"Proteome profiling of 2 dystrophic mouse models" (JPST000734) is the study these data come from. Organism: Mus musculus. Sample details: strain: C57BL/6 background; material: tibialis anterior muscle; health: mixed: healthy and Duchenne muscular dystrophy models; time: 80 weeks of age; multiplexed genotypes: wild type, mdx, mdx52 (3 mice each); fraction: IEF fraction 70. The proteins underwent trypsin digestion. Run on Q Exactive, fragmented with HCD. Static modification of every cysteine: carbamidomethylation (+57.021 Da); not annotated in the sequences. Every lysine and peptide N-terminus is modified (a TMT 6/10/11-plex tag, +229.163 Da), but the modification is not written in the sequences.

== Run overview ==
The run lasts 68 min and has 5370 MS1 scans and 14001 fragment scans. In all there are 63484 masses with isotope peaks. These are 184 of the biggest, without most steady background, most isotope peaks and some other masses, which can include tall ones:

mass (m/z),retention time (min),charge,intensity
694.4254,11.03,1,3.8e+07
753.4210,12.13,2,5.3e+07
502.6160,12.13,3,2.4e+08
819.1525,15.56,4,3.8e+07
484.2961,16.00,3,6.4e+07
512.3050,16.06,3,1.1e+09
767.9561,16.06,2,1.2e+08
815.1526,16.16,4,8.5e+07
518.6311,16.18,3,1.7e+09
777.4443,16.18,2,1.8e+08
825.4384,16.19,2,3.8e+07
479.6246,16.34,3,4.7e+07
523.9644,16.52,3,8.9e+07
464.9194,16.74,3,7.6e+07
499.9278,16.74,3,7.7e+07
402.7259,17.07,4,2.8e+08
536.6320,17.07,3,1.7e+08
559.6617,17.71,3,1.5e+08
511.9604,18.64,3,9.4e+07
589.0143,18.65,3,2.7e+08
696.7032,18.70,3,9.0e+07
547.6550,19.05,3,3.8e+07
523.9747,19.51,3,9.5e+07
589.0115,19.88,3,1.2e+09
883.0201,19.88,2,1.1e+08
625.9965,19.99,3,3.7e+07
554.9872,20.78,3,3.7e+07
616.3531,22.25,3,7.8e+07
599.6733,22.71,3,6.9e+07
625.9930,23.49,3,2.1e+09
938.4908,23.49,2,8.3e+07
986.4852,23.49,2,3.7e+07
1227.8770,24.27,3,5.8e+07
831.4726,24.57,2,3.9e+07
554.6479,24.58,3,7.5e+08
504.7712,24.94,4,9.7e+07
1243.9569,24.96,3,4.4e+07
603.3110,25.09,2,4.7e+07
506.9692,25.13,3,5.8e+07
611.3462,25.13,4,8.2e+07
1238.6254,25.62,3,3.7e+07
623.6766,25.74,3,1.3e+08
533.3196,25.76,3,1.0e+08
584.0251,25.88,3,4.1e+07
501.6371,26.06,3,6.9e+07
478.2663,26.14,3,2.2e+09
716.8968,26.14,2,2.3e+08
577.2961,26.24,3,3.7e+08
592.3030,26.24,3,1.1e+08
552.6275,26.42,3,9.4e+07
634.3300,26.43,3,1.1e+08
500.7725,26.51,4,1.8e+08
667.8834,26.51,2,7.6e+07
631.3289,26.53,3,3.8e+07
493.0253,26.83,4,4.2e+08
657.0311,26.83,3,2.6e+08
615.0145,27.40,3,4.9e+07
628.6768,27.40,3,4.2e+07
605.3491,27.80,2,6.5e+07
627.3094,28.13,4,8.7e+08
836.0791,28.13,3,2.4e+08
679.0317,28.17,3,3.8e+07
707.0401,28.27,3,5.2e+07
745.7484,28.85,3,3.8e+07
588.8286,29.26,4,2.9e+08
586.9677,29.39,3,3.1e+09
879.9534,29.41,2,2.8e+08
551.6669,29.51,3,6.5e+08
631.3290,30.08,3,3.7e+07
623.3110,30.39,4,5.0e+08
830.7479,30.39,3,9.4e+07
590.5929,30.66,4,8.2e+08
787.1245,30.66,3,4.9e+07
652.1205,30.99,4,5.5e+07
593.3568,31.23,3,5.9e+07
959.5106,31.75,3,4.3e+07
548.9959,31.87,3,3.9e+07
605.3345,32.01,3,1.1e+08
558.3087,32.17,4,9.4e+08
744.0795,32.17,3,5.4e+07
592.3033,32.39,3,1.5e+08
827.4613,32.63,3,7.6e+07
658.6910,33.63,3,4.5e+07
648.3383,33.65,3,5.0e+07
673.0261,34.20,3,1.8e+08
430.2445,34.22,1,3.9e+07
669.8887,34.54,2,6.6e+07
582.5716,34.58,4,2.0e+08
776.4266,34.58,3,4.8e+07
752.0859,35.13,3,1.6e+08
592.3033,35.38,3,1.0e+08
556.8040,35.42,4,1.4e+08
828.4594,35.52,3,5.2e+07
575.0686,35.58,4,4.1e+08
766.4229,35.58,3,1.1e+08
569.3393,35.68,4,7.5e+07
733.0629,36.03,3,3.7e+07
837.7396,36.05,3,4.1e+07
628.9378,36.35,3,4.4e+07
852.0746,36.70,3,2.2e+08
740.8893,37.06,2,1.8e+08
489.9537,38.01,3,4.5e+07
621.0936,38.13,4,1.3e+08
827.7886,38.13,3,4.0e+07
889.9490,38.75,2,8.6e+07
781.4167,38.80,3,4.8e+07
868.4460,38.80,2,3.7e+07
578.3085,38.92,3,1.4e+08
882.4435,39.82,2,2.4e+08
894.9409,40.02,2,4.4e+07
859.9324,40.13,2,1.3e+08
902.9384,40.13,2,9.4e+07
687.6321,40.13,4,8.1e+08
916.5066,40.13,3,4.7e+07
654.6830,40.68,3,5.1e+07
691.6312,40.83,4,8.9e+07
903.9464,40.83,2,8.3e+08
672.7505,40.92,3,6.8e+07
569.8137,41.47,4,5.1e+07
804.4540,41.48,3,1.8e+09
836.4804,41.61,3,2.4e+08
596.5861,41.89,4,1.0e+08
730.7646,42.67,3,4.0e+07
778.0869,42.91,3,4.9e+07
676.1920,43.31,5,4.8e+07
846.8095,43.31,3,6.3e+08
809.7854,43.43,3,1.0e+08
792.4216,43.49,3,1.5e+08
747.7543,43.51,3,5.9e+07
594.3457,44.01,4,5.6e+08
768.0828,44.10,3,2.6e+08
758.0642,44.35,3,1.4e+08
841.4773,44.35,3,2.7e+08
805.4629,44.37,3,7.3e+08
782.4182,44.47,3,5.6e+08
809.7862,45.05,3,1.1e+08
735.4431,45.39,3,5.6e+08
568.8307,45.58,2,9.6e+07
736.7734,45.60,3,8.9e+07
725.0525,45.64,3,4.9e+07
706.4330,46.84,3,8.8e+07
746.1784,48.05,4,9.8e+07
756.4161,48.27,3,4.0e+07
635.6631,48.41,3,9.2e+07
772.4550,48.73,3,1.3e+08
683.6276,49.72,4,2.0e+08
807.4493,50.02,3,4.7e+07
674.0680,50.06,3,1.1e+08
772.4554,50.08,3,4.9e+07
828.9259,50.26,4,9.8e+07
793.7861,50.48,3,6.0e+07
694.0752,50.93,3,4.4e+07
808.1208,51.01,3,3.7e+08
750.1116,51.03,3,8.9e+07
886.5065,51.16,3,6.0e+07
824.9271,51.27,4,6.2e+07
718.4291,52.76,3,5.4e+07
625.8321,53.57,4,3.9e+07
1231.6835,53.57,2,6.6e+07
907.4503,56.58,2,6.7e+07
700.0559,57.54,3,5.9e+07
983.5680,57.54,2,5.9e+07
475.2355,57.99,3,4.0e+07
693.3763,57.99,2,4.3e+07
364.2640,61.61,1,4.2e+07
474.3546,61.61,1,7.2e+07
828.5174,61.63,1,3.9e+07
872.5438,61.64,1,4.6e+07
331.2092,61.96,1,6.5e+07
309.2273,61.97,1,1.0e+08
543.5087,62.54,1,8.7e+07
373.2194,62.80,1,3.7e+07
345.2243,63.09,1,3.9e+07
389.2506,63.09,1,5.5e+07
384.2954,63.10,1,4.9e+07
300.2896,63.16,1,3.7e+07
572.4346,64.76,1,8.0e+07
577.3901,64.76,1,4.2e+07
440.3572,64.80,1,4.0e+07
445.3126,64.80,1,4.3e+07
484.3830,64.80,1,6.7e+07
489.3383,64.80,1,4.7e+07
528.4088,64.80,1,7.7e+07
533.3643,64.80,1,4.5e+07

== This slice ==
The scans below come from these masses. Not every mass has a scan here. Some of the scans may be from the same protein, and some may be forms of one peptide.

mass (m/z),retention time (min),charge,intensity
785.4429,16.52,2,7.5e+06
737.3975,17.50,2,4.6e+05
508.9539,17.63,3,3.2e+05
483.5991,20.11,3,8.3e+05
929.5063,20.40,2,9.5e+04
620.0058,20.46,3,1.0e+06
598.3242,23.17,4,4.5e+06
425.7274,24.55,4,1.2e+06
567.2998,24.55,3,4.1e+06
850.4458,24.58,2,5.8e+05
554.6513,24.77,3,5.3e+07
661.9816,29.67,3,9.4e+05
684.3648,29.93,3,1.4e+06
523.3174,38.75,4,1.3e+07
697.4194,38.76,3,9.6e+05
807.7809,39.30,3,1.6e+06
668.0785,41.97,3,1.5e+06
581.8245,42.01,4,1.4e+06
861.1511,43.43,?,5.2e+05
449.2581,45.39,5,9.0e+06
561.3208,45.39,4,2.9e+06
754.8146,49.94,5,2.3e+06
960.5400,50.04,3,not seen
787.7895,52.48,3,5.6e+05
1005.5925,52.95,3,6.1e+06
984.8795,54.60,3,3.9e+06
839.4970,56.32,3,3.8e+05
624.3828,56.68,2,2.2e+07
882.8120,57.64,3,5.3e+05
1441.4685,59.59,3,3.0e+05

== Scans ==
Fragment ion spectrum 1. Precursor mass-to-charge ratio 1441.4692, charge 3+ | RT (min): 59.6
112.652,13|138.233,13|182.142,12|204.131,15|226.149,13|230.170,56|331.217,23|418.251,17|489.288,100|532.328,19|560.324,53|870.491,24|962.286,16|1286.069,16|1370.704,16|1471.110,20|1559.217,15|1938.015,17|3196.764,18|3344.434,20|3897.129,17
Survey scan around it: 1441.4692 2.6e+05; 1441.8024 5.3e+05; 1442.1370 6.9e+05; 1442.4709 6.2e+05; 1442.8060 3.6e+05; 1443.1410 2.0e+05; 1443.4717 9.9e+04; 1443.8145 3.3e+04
Peak assignments: whole tag (230.170), b1 (331.217), b2 (418.251), b3 (489.288), a4 (532.328), b4 (560.324), b8 (870.491), b17 (1938.015)
Putative IDs:
  TSAAPGGVPLQPQDLEFTKLPNGLVIASLENYAPLSR - tentative, 60%
  another sequence or form - tentative, 40%
From: Cytochrome b-c1 complex subunit 2, mitochondrial (Uqcrc2, Q9DB77), if the peptide is right

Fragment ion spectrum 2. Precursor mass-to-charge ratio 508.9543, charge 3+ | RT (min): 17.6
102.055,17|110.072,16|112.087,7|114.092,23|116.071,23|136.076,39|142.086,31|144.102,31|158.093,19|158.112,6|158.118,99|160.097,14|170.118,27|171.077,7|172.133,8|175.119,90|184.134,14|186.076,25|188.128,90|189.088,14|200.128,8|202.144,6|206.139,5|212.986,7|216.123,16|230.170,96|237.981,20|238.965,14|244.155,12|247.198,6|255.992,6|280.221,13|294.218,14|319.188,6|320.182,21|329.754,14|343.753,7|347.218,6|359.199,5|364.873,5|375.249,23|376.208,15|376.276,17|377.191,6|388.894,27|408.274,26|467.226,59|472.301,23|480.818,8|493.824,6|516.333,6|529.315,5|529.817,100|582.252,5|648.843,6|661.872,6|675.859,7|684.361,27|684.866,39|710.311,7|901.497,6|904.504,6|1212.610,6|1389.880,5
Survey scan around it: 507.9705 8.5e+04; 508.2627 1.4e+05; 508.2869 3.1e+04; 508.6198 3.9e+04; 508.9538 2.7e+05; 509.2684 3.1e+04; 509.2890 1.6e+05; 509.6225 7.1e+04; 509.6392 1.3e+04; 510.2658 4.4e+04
Peak assignments: imm E (102.055), imm R-NH3 (112.087), imm Y (136.076), y1-NH3 (158.093), y1 (175.119), whole tag (230.170), b1^2+ (294.218), b2^2+ (343.753), b3^2+ (408.274), y3 (467.226), b4^2+ (472.301), b5^2+ (529.817), y4 (582.252), y5 (710.311)
Putative IDs:
  KVEQDYER - confident, 99%
From: Guanylate-binding protein 7 (Gbp7, Q91Z40)

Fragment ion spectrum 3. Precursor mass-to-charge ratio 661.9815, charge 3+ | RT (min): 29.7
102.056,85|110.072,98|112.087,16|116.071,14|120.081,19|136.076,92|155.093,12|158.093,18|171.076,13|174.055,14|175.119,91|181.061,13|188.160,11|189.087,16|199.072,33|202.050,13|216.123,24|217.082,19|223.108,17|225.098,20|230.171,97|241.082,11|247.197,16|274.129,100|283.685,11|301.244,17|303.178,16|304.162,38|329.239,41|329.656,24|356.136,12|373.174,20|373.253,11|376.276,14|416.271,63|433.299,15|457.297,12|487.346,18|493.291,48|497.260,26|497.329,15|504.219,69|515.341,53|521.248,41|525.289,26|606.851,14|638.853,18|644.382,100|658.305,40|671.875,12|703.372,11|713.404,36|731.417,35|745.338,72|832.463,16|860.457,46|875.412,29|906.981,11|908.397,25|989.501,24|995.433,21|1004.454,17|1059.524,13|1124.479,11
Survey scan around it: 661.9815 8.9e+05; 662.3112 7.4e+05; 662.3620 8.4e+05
Peak assignments: imm E (102.056), imm H (110.072), imm R-NH3 (112.087), imm Y (136.076), y1-NH3 (158.093), y1 (175.119), ES-CO internal (189.087), ES-H2O internal (199.072), ES internal (217.082), SH internal (225.098), whole tag (230.171), a1 (301.244), y2 (303.178), b1 (329.239), y4^2+ (329.656), HW(diox) internal (356.136), y5^2+ (373.174), b2 (416.271), a3 (487.346), b3-H2O (497.329), y3-NH3 (504.219), b3 (515.341), y3 (521.248), b4 (644.382), y4 (658.305), b5-H2O (713.404), b5 (731.417), y5 (745.338), a6 (832.463), b6 (860.457), y6 (908.397), b7 (989.501), y7 (995.433), y8 (1124.479)
Putative IDs:
  VSVESEESYSHW(diox)QR - fairly confident, 90%
From: Sulfite oxidase, mitochondrial (Suox, Q8R086)

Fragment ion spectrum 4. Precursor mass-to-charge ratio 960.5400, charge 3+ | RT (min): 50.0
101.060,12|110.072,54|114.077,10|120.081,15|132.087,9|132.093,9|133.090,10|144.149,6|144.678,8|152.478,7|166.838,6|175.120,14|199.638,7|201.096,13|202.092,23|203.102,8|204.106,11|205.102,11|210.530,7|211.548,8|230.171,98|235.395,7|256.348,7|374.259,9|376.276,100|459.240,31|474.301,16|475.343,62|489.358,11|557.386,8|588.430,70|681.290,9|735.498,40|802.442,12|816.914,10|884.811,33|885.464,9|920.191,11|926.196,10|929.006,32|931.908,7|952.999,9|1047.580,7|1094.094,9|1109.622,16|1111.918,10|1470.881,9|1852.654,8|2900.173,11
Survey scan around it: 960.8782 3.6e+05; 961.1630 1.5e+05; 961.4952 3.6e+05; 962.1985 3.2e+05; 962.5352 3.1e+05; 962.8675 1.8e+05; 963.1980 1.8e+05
Peak assignments: nothing assigned
Putative IDs: unassigned

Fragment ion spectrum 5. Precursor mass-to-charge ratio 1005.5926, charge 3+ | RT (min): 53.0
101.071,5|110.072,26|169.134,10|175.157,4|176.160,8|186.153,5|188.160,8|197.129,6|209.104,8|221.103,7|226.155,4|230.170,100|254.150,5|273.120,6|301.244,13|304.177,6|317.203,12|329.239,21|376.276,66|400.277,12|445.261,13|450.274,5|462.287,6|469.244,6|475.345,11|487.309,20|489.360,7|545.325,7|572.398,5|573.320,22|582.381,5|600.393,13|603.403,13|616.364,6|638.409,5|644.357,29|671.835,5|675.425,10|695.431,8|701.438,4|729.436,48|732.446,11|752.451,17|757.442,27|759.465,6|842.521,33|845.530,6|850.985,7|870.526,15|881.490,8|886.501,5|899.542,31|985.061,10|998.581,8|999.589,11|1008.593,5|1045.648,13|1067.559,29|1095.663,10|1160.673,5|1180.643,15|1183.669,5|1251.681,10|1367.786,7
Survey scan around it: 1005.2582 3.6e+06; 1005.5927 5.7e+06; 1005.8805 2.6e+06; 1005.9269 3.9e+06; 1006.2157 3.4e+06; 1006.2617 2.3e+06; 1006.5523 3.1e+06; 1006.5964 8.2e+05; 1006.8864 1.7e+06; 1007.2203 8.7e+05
Peak assignments: imm Q (101.071), whole tag (230.170), b1 (317.203), y1 (376.276), b2 (445.261), y2 (489.360), a3 (545.325), b3 (573.320), y3 (603.403), a4 (616.364), b4 (644.357), y4 (732.446), b5 (757.442), y9^2+ (759.465), y5 (845.530), b6 (870.526), b14^2+ (985.061), b7 (998.581), precursor-NH3^3+ (999.589), y14^2+ (1008.593), y7 (1045.648), y8 (1160.673), b9 (1183.669), b11 (1367.786)
Putative IDs:
  SQQALLQGQLAEKDSLIENLK with an M+1 precursor - confident, 99%
From: General vesicular transport factor p115 (Uso1, Q9Z1Z0)

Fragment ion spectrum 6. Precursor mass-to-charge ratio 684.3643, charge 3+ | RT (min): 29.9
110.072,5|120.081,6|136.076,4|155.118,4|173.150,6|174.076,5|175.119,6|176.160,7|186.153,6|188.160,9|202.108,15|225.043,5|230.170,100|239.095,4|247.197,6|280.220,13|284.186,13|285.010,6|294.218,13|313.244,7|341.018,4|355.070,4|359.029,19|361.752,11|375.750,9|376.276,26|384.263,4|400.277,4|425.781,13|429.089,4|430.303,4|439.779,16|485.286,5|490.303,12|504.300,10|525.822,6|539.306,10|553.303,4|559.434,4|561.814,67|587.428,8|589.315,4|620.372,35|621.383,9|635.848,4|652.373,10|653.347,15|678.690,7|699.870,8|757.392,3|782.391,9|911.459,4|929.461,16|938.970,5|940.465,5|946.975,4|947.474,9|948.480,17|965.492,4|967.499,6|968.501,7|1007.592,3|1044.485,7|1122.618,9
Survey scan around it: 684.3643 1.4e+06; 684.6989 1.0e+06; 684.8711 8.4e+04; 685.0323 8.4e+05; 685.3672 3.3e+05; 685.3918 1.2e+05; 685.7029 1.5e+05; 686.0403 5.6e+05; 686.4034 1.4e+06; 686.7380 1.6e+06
Peak assignments: imm F (120.081), imm Y (136.076), whole tag (230.170), b1^2+ (294.218), b2^2+ (375.750), y1 (376.276), b3^2+ (439.779), b4^2+ (504.300), y2 (539.306), b5-NH3^2+ (553.303), a1 (559.434), b5^2+ (561.814), b1 (587.428), y3 (653.347), precursor-NH3^3+ (678.690), b7^2+ (699.870), y4 (782.391), y5 (929.461), b4 (1007.592), y6 (1044.485), b5 (1122.618)
Putative IDs:
  KYQEDFENM(diox)K - fairly confident, 90%
From: Nebulin (Neb, A0A571BF58)

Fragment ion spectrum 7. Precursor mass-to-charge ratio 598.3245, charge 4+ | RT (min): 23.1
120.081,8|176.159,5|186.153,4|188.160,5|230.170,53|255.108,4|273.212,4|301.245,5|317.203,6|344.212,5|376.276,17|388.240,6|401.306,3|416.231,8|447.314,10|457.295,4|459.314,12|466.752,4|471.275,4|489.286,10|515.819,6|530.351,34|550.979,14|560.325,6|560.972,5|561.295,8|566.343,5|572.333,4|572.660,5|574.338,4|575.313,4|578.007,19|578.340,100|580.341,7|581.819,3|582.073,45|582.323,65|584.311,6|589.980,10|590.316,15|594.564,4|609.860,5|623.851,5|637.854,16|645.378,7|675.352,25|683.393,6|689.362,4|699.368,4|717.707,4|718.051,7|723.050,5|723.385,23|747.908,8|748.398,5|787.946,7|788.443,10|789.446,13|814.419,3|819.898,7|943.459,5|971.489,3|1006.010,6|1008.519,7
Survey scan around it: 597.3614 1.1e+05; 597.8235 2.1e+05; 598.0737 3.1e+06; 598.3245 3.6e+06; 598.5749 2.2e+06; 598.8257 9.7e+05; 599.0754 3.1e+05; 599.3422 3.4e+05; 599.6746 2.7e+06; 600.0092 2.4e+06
Peak assignments: imm F (120.081), whole tag (230.170), b1 (317.203), y1 (376.276), b2 (388.240), b6^2+ (416.231), y2 (447.314), b3-H2O (471.275), b3 (489.286), y3-CH4SO (530.351), b4 (560.325), b11^3+ (560.972), precursor-CH4SO^4+ (582.073), precursor-CH4SO^4+ iso1 (582.323), y4-CH4SO (645.378), b5 (675.352)
Putative IDs:
  SATADREFSKEDM(ox)AK with an M+1 precursor - confident, 99%
From: 4'-phosphopantetheine phosphatase (Pank4, Q80YV4)

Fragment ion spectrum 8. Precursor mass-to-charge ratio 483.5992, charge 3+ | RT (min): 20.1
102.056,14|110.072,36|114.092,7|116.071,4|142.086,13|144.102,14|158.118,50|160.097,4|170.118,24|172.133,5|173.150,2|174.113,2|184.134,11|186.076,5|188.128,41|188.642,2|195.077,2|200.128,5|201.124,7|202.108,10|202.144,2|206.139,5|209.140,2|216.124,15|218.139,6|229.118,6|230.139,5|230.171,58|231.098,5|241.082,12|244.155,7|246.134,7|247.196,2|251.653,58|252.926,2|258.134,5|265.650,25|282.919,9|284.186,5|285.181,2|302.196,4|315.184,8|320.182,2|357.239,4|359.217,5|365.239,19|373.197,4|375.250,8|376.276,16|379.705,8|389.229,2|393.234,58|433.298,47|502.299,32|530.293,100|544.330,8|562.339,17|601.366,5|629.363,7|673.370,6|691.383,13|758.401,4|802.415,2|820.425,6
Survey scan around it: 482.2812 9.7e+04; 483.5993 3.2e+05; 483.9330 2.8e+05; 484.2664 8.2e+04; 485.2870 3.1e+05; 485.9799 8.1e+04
Peak assignments: nothing assigned
Putative IDs: unidentified

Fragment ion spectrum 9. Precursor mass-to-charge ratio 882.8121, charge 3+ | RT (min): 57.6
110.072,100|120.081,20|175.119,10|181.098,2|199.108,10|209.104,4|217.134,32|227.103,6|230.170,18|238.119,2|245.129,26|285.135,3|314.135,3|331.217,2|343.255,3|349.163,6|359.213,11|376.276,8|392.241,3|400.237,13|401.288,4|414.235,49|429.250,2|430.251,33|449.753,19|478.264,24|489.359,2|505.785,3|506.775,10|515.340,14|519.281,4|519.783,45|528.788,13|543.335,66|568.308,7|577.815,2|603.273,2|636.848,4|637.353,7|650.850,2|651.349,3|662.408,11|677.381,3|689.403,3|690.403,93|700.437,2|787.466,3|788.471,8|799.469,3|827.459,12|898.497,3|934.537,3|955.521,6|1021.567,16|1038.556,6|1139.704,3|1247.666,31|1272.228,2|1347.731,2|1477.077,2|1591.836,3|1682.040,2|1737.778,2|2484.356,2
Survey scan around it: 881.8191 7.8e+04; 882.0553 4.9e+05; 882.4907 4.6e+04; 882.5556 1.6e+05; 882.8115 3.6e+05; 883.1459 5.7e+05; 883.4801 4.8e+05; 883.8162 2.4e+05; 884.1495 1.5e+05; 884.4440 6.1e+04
Peak assignments: imm H (110.072), imm F (120.081), y1 (175.119), TP-H2O internal (181.098), TP internal (199.108), HA internal (209.104), PF-CO internal (217.134), PE internal (227.103), whole tag (230.170), PF internal (245.129), FH internal (285.135), PES internal (314.135), a1 (331.217), b1 (359.213), y3 (401.288), b5^2+ (414.235), b2 (430.251), b6^2+ (449.753), b7^2+ (478.264), a3 (515.340), b8-H2O^2+ (519.783), b8^2+ (528.788), b3 (543.335), b9-H2O^2+ (568.308), b10^2+ (650.850), b10^2+ iso1 (651.349), a4 (662.408), b4 (690.403), y6 (700.437), y7 (787.466), a5 (799.469), b5 (827.459), b6 (898.497), y8 (934.537), b7 (955.521), y9 (1021.567), b8-H2O (1038.556), y11 (1247.666)
Putative IDs:
  EAIFHAGTPFVPESFSGLELLR - confident, 99%
From: Myozenin-3 (Myoz3, Q8R4E4)

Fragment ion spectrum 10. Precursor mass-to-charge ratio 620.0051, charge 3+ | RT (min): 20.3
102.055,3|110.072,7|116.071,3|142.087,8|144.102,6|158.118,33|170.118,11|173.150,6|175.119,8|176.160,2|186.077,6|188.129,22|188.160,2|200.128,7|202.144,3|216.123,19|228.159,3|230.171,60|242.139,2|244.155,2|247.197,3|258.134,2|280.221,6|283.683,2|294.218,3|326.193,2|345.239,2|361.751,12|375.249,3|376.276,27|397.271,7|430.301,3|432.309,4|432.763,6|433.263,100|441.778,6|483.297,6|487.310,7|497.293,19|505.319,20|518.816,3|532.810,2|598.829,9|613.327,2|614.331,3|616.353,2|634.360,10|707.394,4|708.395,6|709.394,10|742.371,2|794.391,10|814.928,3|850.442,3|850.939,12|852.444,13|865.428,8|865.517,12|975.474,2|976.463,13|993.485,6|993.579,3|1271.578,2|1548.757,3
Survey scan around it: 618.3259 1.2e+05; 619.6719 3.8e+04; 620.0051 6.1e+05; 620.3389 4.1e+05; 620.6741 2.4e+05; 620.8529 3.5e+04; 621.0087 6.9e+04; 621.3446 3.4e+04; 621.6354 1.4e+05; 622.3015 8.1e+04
Peak assignments: imm E (102.055), whole tag (230.171), y2-H2O^2+ (244.155), b1^2+ (294.218), y1 (376.276), b3^2+ (433.263), y2-H2O (487.310), b4^2+ (497.293), y2 (505.319), b5^2+ (532.810), precursor-NH3^3+ (614.331), y3-H2O (616.353), y3 (634.360), y4 (794.391), y5 (865.428), b3 (865.517), y6-H2O (975.474), y6-NH3 (976.463), y6 (993.485), b4 (993.579), y8 (1271.578)
Putative IDs:
  KYDQACEEK - confident, 99%
From: Uveal autoantigen with coiled-coil domains and ankyrin repeats (Uaca, Q8CGB3)

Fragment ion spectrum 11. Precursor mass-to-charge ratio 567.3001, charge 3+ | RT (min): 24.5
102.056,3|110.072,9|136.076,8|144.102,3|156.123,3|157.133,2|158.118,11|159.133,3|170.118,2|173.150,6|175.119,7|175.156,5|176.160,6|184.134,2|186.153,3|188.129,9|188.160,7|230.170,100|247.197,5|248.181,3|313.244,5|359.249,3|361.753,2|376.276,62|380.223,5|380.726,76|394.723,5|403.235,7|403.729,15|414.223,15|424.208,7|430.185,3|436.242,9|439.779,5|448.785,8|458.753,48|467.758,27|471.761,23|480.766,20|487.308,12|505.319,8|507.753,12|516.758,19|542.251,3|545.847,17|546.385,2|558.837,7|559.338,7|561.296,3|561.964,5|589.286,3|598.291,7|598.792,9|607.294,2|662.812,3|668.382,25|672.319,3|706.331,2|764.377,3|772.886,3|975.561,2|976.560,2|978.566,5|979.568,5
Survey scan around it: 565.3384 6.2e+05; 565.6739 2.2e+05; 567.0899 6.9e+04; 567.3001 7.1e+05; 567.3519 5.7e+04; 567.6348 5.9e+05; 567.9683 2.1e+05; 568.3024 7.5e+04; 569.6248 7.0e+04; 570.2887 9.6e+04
Peak assignments: imm E (102.056), imm Y (136.076), whole tag (230.170), y1-NH3 (359.249), y1 (376.276), y2-H2O (487.308), y2 (505.319), b4-H2O^2+ (507.753), b4^2+ (516.758), precursor-H2O^3+ (561.296), b5-H2O^2+ (589.286), b5^2+ (598.291), b5^2+ iso1 (598.792), b6^2+ (662.812), y3 (668.382)
Putative IDs:
  YKEDYEK plus a calcium ion in place of two protons (+37.947 Da), site not determined - fairly confident, 90%
From: Nebulin (Neb, A0A571BF58)

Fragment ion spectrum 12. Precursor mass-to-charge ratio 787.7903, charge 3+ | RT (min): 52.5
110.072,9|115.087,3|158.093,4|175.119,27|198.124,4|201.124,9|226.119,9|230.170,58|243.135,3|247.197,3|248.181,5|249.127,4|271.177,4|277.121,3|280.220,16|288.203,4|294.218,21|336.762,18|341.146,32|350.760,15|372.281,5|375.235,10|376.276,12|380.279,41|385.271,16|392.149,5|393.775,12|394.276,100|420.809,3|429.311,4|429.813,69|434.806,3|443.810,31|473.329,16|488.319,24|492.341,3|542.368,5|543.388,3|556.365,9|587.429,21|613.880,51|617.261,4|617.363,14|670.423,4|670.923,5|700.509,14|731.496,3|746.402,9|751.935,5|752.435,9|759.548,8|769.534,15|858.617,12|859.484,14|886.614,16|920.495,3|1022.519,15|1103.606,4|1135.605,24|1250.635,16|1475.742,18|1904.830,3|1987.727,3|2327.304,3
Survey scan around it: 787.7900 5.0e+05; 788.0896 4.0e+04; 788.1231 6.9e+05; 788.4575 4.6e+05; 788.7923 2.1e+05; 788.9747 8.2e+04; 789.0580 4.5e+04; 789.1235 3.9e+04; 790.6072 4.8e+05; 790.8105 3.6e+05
Peak assignments: y1-NH3 (158.093), y1 (175.119), PQ-CO internal (198.124), LS internal (201.124), PQ internal (226.119), whole tag (230.170), IE internal (243.135), LM(diox)-CO internal (249.127), y2-NH3 (271.177), LM(diox) internal (277.121), y2 (288.203), b1^2+ (294.218), PQD internal (341.146), b2^2+ (350.760), y3 (375.235), b3-H2O^2+ (385.271), DLM(diox) internal (392.149), b3^2+ (394.276), b4-H2O^2+ (434.806), b4^2+ (443.810), y4 (488.319), b5^2+ (492.341), b6^2+ (556.365), b1 (587.429), b7^2+ (613.880), PQDLM(diox) internal (617.261), y5 (617.363), b8^2+ (670.423), b8^2+ iso1 (670.923), b2 (700.509), y6 (746.402), b9^2+ (751.935), b9^2+ iso1 (752.435), a3 (759.548), b3-H2O (769.534), a4 (858.617), y7 (859.484), b4 (886.614), y8 (1022.519), y9 (1135.605), y10 (1250.635), y12 (1475.742)
Putative IDs:
  KLSVPQDLM(diox)IEELSLR - fairly confident, 90%
From: Myozenin-3 (Myoz3, Q8R4E4)

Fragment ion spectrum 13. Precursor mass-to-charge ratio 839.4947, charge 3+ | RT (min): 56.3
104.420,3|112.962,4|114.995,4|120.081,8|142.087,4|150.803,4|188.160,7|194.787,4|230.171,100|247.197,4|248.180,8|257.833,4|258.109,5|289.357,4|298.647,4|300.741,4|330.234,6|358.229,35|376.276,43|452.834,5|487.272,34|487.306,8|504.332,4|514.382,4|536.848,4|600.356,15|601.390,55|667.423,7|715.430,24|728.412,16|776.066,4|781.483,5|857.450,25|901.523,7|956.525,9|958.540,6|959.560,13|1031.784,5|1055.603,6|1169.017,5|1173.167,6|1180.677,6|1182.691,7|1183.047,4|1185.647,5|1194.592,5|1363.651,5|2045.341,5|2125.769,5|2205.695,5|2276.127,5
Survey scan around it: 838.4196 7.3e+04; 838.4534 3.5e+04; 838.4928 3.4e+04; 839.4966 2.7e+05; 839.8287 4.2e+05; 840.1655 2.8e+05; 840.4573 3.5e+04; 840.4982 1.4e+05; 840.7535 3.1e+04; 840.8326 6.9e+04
Peak assignments: imm F (120.081), whole tag (230.171), QE internal (258.109), a1 (330.234), b1 (358.229), y1 (376.276), b2 (487.272), y2-NH3 (487.306), y2 (504.332), y5^2+ (536.848), b3 (600.356), y3 (601.390), y4 (715.430), b4 (728.412), b5 (857.450), b11^2+ (901.523), b6 (956.525), b12^2+ (958.540), b7 (1055.603)
Putative IDs:
  QELQEVVEFLKNPQK - confident, 99%
From: ATP-dependent zinc metalloprotease YME1L1 (Yme1l1, O88967)

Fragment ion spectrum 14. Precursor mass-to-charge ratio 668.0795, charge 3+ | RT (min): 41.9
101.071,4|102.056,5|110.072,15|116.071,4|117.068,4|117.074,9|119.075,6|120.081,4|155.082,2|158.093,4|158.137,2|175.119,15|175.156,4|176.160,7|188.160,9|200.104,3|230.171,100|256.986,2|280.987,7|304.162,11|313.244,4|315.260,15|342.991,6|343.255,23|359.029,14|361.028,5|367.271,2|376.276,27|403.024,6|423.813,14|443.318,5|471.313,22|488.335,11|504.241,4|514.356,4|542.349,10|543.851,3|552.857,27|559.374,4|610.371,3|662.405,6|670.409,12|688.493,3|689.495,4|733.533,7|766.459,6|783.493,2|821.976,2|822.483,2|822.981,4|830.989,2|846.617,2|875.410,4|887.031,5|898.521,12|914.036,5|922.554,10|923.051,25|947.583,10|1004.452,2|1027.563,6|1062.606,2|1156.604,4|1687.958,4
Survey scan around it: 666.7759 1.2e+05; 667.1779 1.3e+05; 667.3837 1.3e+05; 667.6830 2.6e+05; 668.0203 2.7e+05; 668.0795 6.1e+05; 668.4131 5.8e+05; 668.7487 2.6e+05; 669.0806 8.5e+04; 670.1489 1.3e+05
Peak assignments: imm Q (101.071), imm E (102.056), whole tag (230.171), a1 (315.260), b1 (343.255), y2^2+ (367.271), y1 (376.276), y3^2+ (423.813), a2 (443.318), b2 (471.313), y4^2+ (488.335), a3 (514.356), b3 (542.349), y5-H2O^2+ (543.851), y5^2+ (552.857), y6^2+ (610.371), precursor-NH3^3+ (662.405), b4 (670.409), y2 (733.533), y9^2+ (766.459), b5 (783.493), y10-NH3^2+ (821.976), y10-NH3^2+ iso1 (822.483), y10-NH3^2+ iso2 (822.981), y3 (846.617), b6 (898.521), b7 (1027.563), b8 (1156.604)
Putative IDs:
  LQAQLDEELKK - confident, 99%
From: Polyunsaturated fatty acid lipoxygenase ALOX15 (Alox15, P39654)

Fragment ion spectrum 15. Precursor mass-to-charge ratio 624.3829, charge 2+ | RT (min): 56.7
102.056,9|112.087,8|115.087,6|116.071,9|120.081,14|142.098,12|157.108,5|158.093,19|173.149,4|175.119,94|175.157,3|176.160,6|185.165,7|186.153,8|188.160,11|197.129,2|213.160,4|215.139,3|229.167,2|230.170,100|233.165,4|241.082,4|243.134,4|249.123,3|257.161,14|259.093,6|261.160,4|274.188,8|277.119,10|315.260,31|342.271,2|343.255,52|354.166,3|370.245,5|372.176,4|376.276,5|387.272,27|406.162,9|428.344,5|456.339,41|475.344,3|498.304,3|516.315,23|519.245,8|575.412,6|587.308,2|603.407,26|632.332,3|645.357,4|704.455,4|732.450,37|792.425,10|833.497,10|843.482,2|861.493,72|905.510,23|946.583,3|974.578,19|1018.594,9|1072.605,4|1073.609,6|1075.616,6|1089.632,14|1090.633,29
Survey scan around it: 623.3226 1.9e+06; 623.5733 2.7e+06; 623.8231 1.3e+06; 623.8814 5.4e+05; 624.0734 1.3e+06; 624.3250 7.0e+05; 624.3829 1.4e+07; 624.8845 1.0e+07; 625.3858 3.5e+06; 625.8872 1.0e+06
Peak assignments: imm E (102.056), imm R-NH3 (112.087), imm F (120.081), y1-H2O (157.108), y1-NH3 (158.093), y1 (175.119), LV-CO internal (185.165), LV internal (213.160), EL-CO internal (215.139), whole tag (230.170), LF-CO internal (233.165), EE-H2O internal (241.082), EL internal (243.134), FE-CO internal (249.123), y2-NH3 (257.161), EE internal (259.093), LF internal (261.160), y2 (274.188), FE internal (277.119), a1 (315.260), b1 (343.255), EEL-H2O internal (354.166), y3-NH3 (370.245), EEL internal (372.176), y3 (387.272), FEE internal (406.162), a2 (428.344), b2 (456.339), y4-H2O (498.304), y4 (516.315), LFEE internal (519.245), a3 (575.412), b3 (603.407), y5 (645.357), a4 (704.455), b4 (732.450), y6 (792.425), a5 (833.497), b5-H2O (843.482), b5 (861.493), y7 (905.510), a6 (946.583), b6 (974.578)
Putative IDs:
  LLFEELVR - confident, 99%
From: a variant or close relative of Pyruvate kinase PKM (Pkm, P52480)

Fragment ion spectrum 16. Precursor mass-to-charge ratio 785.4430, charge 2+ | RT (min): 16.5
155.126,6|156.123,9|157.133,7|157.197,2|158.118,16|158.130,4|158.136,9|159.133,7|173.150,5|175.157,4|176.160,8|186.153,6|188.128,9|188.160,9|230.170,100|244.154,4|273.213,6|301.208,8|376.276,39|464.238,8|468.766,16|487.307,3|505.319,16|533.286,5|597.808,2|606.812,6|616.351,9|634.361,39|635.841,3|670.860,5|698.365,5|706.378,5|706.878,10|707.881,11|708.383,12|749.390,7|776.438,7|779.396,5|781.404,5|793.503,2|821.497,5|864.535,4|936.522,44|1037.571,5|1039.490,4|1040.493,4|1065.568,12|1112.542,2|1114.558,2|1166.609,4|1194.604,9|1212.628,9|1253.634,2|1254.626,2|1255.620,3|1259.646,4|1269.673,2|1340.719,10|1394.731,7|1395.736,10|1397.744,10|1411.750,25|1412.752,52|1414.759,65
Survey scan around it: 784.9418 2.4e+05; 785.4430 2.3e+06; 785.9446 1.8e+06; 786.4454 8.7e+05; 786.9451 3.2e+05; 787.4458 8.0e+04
Peak assignments: whole tag (230.170), a1 (273.213), b1 (301.208), y1 (376.276), b2 (464.238), b4^2+ (468.766), y2-H2O (487.307), y2 (505.319), b5^2+ (533.286), b6^2+ (597.808), y3-H2O (616.351), y3 (634.361), y4 (749.390), precursor-H2O^2+ (776.438), a3 (793.503), b3 (821.497), b4 (936.522), a5 (1037.571), b5 (1065.568), a6 (1166.609), b6 (1194.604), y6 (1269.673)
Putative IDs:
  AM(diox)KDEEK - fairly confident, 90%
From: Tropomyosin beta chain (Tpm2, P58774) (or a close relative)

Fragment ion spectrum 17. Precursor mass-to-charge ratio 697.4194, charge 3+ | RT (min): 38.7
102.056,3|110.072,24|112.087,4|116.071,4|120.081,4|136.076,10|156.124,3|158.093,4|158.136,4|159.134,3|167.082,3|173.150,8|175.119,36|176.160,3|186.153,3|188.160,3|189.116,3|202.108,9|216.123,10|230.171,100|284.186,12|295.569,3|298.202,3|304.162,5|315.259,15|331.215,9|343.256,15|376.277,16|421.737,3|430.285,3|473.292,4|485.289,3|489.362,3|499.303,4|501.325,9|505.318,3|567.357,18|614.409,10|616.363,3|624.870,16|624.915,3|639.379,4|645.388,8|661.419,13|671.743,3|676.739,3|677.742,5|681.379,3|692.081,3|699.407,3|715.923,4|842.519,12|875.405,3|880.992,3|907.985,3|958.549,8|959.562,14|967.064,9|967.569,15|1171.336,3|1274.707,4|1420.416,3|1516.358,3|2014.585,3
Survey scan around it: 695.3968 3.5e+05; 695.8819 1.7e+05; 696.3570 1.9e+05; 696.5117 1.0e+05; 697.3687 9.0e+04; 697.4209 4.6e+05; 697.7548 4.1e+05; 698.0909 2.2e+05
Peak assignments: imm E (102.056), imm R-NH3 (112.087), y1-NH3 (158.093), y1 (175.119), whole tag (230.171), y2 (304.162), a1 (315.259), y3^2+ (331.215), b1 (343.256), b2 (430.285), b3 (501.325), y5^2+ (567.357), b4 (614.409), y6-NH3^2+ (616.363), y6^2+ (624.870), y3 (661.419), b6 (842.519)
Putative IDs:
  ISALLDDKDKER - confident, 99%
From: Protein phosphatase 1 regulatory subunit 12B (Ppp1r12b, Q8BG95)

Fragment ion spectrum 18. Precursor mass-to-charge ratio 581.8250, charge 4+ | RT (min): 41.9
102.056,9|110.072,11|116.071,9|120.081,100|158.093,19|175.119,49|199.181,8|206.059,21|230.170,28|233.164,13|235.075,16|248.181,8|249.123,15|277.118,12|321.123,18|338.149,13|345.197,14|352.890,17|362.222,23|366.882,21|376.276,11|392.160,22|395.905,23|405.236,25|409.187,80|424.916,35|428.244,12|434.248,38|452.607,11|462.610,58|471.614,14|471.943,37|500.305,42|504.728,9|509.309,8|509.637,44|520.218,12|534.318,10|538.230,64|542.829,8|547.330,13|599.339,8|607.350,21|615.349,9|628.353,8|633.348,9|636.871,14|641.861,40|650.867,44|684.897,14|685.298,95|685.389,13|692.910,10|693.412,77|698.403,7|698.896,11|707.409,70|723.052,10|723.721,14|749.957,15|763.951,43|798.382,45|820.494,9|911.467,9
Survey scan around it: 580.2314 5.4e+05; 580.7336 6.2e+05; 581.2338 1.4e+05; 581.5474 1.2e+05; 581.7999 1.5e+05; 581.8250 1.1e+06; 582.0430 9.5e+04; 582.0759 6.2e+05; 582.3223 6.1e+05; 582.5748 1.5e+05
Peak assignments: imm E (102.056), imm F (120.081), y1-NH3 (158.093), y1 (175.119), whole tag (230.170), AM(diox) internal (235.075), FE-CO internal (249.123), FE internal (277.118), y2-NH3 (321.123), y2 (338.149), b1 (345.197), b5^3+ (362.222), y3-NH3 (392.160), b6^3+ (405.236), y3 (409.187), b7^3+ (434.248), b8^3+ (471.943), b9^3+ (509.637), y4-H2O (520.218), b5-NH3^2+ (534.318), y4 (538.230), b5^2+ (542.829), b10^3+ (547.330), b6^2+ (607.350), b7-H2O^2+ (641.861), b7^2+ (650.867), y5 (685.298), b8-H2O^2+ (698.403), b8-NH3^2+ (698.896), b8^2+ (707.409), b9^2+ (763.951), y6 (798.382), b10^2+ (820.494), y7 (911.467)
Putative IDs:
  DRPKEESLLLFEAM(diox)R - fairly confident, 90%
From: Glutamine--tRNA ligase (Qars1, Q8BML9)

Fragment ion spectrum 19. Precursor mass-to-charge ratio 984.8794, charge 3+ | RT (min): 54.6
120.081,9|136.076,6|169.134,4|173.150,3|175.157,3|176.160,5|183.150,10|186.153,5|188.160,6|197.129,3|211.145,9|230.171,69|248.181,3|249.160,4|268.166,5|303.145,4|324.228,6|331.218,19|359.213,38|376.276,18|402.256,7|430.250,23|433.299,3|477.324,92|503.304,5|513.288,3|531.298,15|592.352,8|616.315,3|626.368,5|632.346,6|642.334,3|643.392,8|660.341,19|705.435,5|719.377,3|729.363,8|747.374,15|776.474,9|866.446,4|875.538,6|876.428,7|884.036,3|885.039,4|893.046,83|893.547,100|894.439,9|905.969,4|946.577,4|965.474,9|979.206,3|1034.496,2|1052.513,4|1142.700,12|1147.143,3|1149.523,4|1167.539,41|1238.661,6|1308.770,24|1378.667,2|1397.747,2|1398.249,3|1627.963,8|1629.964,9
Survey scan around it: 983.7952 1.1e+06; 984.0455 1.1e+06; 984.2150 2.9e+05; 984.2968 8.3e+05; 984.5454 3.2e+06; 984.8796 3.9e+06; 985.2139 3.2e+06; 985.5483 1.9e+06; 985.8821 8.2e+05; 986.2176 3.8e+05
Peak assignments: imm F (120.081), imm Y (136.076), PV-CO internal (169.134), PI-CO internal (183.150), PV internal (197.129), PI internal (211.145), whole tag (230.171), PVA internal (268.166), PIL internal (324.228), a1 (331.218), b1 (359.213), y1 (376.276), a2 (402.256), b2 (430.250), y2 (477.324), a3 (503.304), b3-H2O (513.288), b3 (531.298), y3 (592.352), a4 (632.346), b4-H2O (642.334), PILYR internal (643.392), b4 (660.341), y4 (705.435), a5 (719.377), b5-H2O (729.363), b5 (747.374), y5 (776.474), a6 (866.446), y6 (875.538), b6-H2O (876.428), y14-H2O^2+ (884.036), y14^2+ (893.046), y14^2+ iso1 (893.547), b6 (894.439), y7 (946.577), b7 (965.474), b8-H2O (1034.496), b8 (1052.513), y9 (1142.700), b9-H2O (1149.523), b9 (1167.539)
Putative IDs:
  EATESFASDPILYRPVAVALDTK with an M+1 precursor - fairly confident, 90%
From: Pyruvate kinase PKM (Pkm, P52480)

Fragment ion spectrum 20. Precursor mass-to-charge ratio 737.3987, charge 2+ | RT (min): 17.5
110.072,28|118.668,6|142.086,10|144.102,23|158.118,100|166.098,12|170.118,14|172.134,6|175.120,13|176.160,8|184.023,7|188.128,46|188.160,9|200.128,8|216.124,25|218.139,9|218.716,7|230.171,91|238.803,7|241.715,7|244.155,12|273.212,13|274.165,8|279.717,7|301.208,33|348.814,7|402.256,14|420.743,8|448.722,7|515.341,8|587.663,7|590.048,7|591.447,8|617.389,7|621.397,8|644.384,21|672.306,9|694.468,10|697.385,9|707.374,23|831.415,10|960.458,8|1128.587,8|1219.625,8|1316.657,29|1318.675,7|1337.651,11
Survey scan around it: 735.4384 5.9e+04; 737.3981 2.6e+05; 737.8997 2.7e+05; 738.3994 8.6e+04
Peak assignments: nothing assigned
Putative IDs: no confident match

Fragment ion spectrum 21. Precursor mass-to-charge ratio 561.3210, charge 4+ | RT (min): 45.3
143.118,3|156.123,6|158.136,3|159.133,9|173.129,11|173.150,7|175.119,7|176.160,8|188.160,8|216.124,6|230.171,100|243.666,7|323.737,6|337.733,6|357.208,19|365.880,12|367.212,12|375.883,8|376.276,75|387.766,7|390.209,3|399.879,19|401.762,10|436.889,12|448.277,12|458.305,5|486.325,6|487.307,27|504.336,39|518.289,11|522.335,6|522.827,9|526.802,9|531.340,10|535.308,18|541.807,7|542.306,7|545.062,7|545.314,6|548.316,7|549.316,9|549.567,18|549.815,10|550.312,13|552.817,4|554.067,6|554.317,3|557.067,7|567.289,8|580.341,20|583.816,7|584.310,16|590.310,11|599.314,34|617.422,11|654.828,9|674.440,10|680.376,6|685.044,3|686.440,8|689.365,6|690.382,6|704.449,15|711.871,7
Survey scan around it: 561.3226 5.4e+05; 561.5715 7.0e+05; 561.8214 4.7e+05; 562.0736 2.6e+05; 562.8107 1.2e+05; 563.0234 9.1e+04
Peak assignments: whole tag (230.171), b2^2+ (337.733), y1 (376.276), b3^2+ (401.762), b4^2+ (458.305), y2-H2O (486.325), y2-NH3 (487.307), y2 (504.336), b5^2+ (522.827), y7^2+ (542.306), precursor-NH3^4+ (557.067), b6^2+ (580.341), y3 (617.422), b7-H2O^2+ (654.828), y4-H2O (686.440), y4 (704.449), b8-NH3^2+ (711.871)
Putative IDs:
  SKQLEDELVSLQK plus a calcium ion in place of two protons (+37.947 Da), site not determined - fairly confident, 90%
From: Tropomyosin alpha-1 chain (Tpm1, P58771)

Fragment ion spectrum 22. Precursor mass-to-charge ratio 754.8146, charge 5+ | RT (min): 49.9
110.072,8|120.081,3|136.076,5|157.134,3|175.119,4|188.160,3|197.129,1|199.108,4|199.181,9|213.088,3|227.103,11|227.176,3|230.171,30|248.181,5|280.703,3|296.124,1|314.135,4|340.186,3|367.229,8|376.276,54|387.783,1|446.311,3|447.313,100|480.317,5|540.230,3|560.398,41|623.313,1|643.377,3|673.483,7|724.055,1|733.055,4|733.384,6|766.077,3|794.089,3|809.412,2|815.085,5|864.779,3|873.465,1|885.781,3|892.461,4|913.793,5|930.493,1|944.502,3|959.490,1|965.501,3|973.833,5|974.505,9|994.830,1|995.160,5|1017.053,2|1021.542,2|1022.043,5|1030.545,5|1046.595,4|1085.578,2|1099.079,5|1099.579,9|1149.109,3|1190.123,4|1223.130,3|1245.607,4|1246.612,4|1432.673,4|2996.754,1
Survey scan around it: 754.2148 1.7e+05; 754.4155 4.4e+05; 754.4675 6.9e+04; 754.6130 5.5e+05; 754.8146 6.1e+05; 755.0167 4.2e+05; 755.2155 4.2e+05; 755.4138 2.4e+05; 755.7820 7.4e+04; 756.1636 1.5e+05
Peak assignments: imm H (110.072), imm Y (136.076), TP internal (199.108), IL-CO internal (199.181), PD internal (213.088), PE internal (227.103), IL internal (227.176), whole tag (230.171), y3^2+ (280.703), PDT-H2O internal (296.124), PDT internal (314.135), PEI internal (340.186), b1 (367.229), y1 (376.276), y2 (447.313), b2 (480.317), PDTPE internal (540.230), y3 (560.398), b8^2+ (623.313), b3 (643.377), y4 (673.483), b15^3+ (733.055), b15^3+ iso1 (733.384), b16^3+ (766.077), b17^3+ (815.085), b5 (873.465), b19^3+ (885.781), b12^2+ (930.493), b6 (944.502), b13-NH3^2+ (965.501), b22^3+ (994.830), b22^3+ iso1 (995.160), b14-H2O^2+ (1021.542), b14-NH3^2+ (1022.043), b14^2+ (1030.545), b15^2+ (1099.079), b15^2+ iso1 (1099.579), b8 (1245.607), b8 iso1 (1246.612)
Putative IDs:
  HLYTEAWDADKASIHVM(ox)PDTPEILLAK with an M+2 precursor - leaning, 80%
  HLYTEAWDADKASIHVMP(ox)DTPEILLAK with an M+2 precursor - doubtful, 10%
  HLYTEAWDADKASIHVMPDTP(ox)EILLAK with an M+2 precursor - doubtful, 10%
From: Nebulin (Neb, A0A571BF58)

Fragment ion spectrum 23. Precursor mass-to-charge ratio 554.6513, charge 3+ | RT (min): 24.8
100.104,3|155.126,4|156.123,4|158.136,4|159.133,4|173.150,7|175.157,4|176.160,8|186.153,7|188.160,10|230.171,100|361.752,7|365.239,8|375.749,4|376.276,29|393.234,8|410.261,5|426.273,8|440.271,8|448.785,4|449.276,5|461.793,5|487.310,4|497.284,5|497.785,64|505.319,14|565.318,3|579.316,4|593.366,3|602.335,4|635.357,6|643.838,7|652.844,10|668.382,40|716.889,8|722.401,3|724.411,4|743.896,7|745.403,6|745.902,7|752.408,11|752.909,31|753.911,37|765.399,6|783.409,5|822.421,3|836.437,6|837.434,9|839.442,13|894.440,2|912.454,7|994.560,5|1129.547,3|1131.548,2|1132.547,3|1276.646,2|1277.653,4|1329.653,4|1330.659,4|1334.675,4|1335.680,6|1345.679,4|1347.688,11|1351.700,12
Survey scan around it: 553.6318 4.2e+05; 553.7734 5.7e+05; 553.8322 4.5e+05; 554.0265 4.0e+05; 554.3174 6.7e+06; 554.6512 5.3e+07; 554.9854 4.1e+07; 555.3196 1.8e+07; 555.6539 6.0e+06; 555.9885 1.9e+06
Against scan 11, the neutral mass is about 37.95 Da lighter. The peaks in common include that scan's y1, y2 and y3. Shifted by that mass, divided by the ion's charge: scan 11's b4^2+ to 497.785, b5^2+ to 579.316, b6^2+ to 643.838.
Peak assignments: whole tag (230.171), a1 (365.239), b2^2+ (375.749), y1 (376.276), b1 (393.234), b3^2+ (440.271), y2-H2O (487.310), b4^2+ (497.785), y2 (505.319), b5^2+ (579.316), KED internal (602.335), y6^2+ (635.357), b6^2+ (643.838), y3 (668.382), y4-H2O (765.399), y4 (783.409), y5-H2O (894.440), y5 (912.454), b4 (994.560)
Putative IDs:
  YKEDYEK - confident, 99%
From: Nebulin (Neb, A0A571BF58)

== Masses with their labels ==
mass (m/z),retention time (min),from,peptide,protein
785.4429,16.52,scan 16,AM(diox)KDEEK,Tpm2 (or a close relative)
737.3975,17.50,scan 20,not assigned,-
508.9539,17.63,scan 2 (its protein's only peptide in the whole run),KVEQDYER,Gbp7 (rests on one peptide)
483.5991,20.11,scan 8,not assigned,-
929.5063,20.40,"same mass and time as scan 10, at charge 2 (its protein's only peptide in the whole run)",KYDQACEEK,Uaca (rests on one peptide)
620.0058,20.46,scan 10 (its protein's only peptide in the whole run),KYDQACEEK,Uaca (rests on one peptide)
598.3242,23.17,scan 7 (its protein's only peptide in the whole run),SATADREFSKEDM(ox)AK with an M+1 precursor,Pank4 (rests on one peptide)
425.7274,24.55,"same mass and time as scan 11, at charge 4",YKEDYEK with a calcium ion in place of two protons (+37.947 Da) (unlocalised),Neb
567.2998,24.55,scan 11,"YKEDYEK and a calcium ion in place of two protons (+37.947 Da), position not fixed by the fragments",Neb
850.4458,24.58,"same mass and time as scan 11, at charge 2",YKEDYEK with a calcium ion in place of two protons (+37.947 Da) (unlocalised),Neb
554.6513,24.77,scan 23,YKEDYEK,Neb
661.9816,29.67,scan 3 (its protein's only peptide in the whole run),VSVESEESYSHW(diox)QR,Suox (rests on one peptide)
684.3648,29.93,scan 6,KYQEDFENM(diox)K,Neb
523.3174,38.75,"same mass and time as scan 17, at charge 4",ISALLDDKDKER,Ppp1r12b
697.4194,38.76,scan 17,ISALLDDKDKER,Ppp1r12b
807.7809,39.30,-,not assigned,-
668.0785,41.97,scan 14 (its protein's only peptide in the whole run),LQAQLDEELKK,Alox15 (rests on one peptide)
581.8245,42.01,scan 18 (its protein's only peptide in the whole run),DRPKEESLLLFEAM(diox)R,Qars1 (rests on one peptide)
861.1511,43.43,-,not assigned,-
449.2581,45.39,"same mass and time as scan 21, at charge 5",SKQLEDELVSLQK + a calcium ion in place of two protons (+37.947 Da) (site open),Tpm1
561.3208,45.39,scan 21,"SKQLEDELVSLQK plus a calcium ion in place of two protons (+37.947 Da), site not determined",Tpm1
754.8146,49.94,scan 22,HLYTEAWDADKASIHVM(ox)PDTPEILLAK with an M+2 precursor (site uncertain),Neb
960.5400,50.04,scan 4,not assigned,-
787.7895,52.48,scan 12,KLSVPQDLM(diox)IEELSLR,Myoz3
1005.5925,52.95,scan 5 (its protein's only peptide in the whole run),SQQALLQGQLAEKDSLIENLK with an M+1 precursor,Uso1 (rests on one peptide)
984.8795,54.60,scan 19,EATESFASDPILYRPVAVALDTK with an M+1 precursor,Pkm
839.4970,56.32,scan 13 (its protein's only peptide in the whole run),QELQEVVEFLKNPQK,Yme1l1 (rests on one peptide)
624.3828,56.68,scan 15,LLFEELVR,a variant or close relative of Pkm
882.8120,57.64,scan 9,EAIFHAGTPFVPESFSGLELLR,Myoz3
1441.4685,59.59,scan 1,TSAAPGGVPLQPQDLEFTKLPNGLVIASLENYAPLSR (uncertain),"Uqcrc2, if the peptide is right"

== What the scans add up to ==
- Scans 6, 11, 22 and 23: 3 peptides of Nebulin (Neb, A0A571BF58). These scans cover residues 272-278, 306-315 and 3931-3957 of its 7523 residues.
- Scans 9 and 12: 2 peptides of Myozenin-3 (Myoz3, Q8R4E4). These scans cover residues 29-44 and 202-223 of its 245 residues.
- Scans 15 and 19: 2 peptides of Pyruvate kinase PKM (Pkm, P52480) or of its close relatives.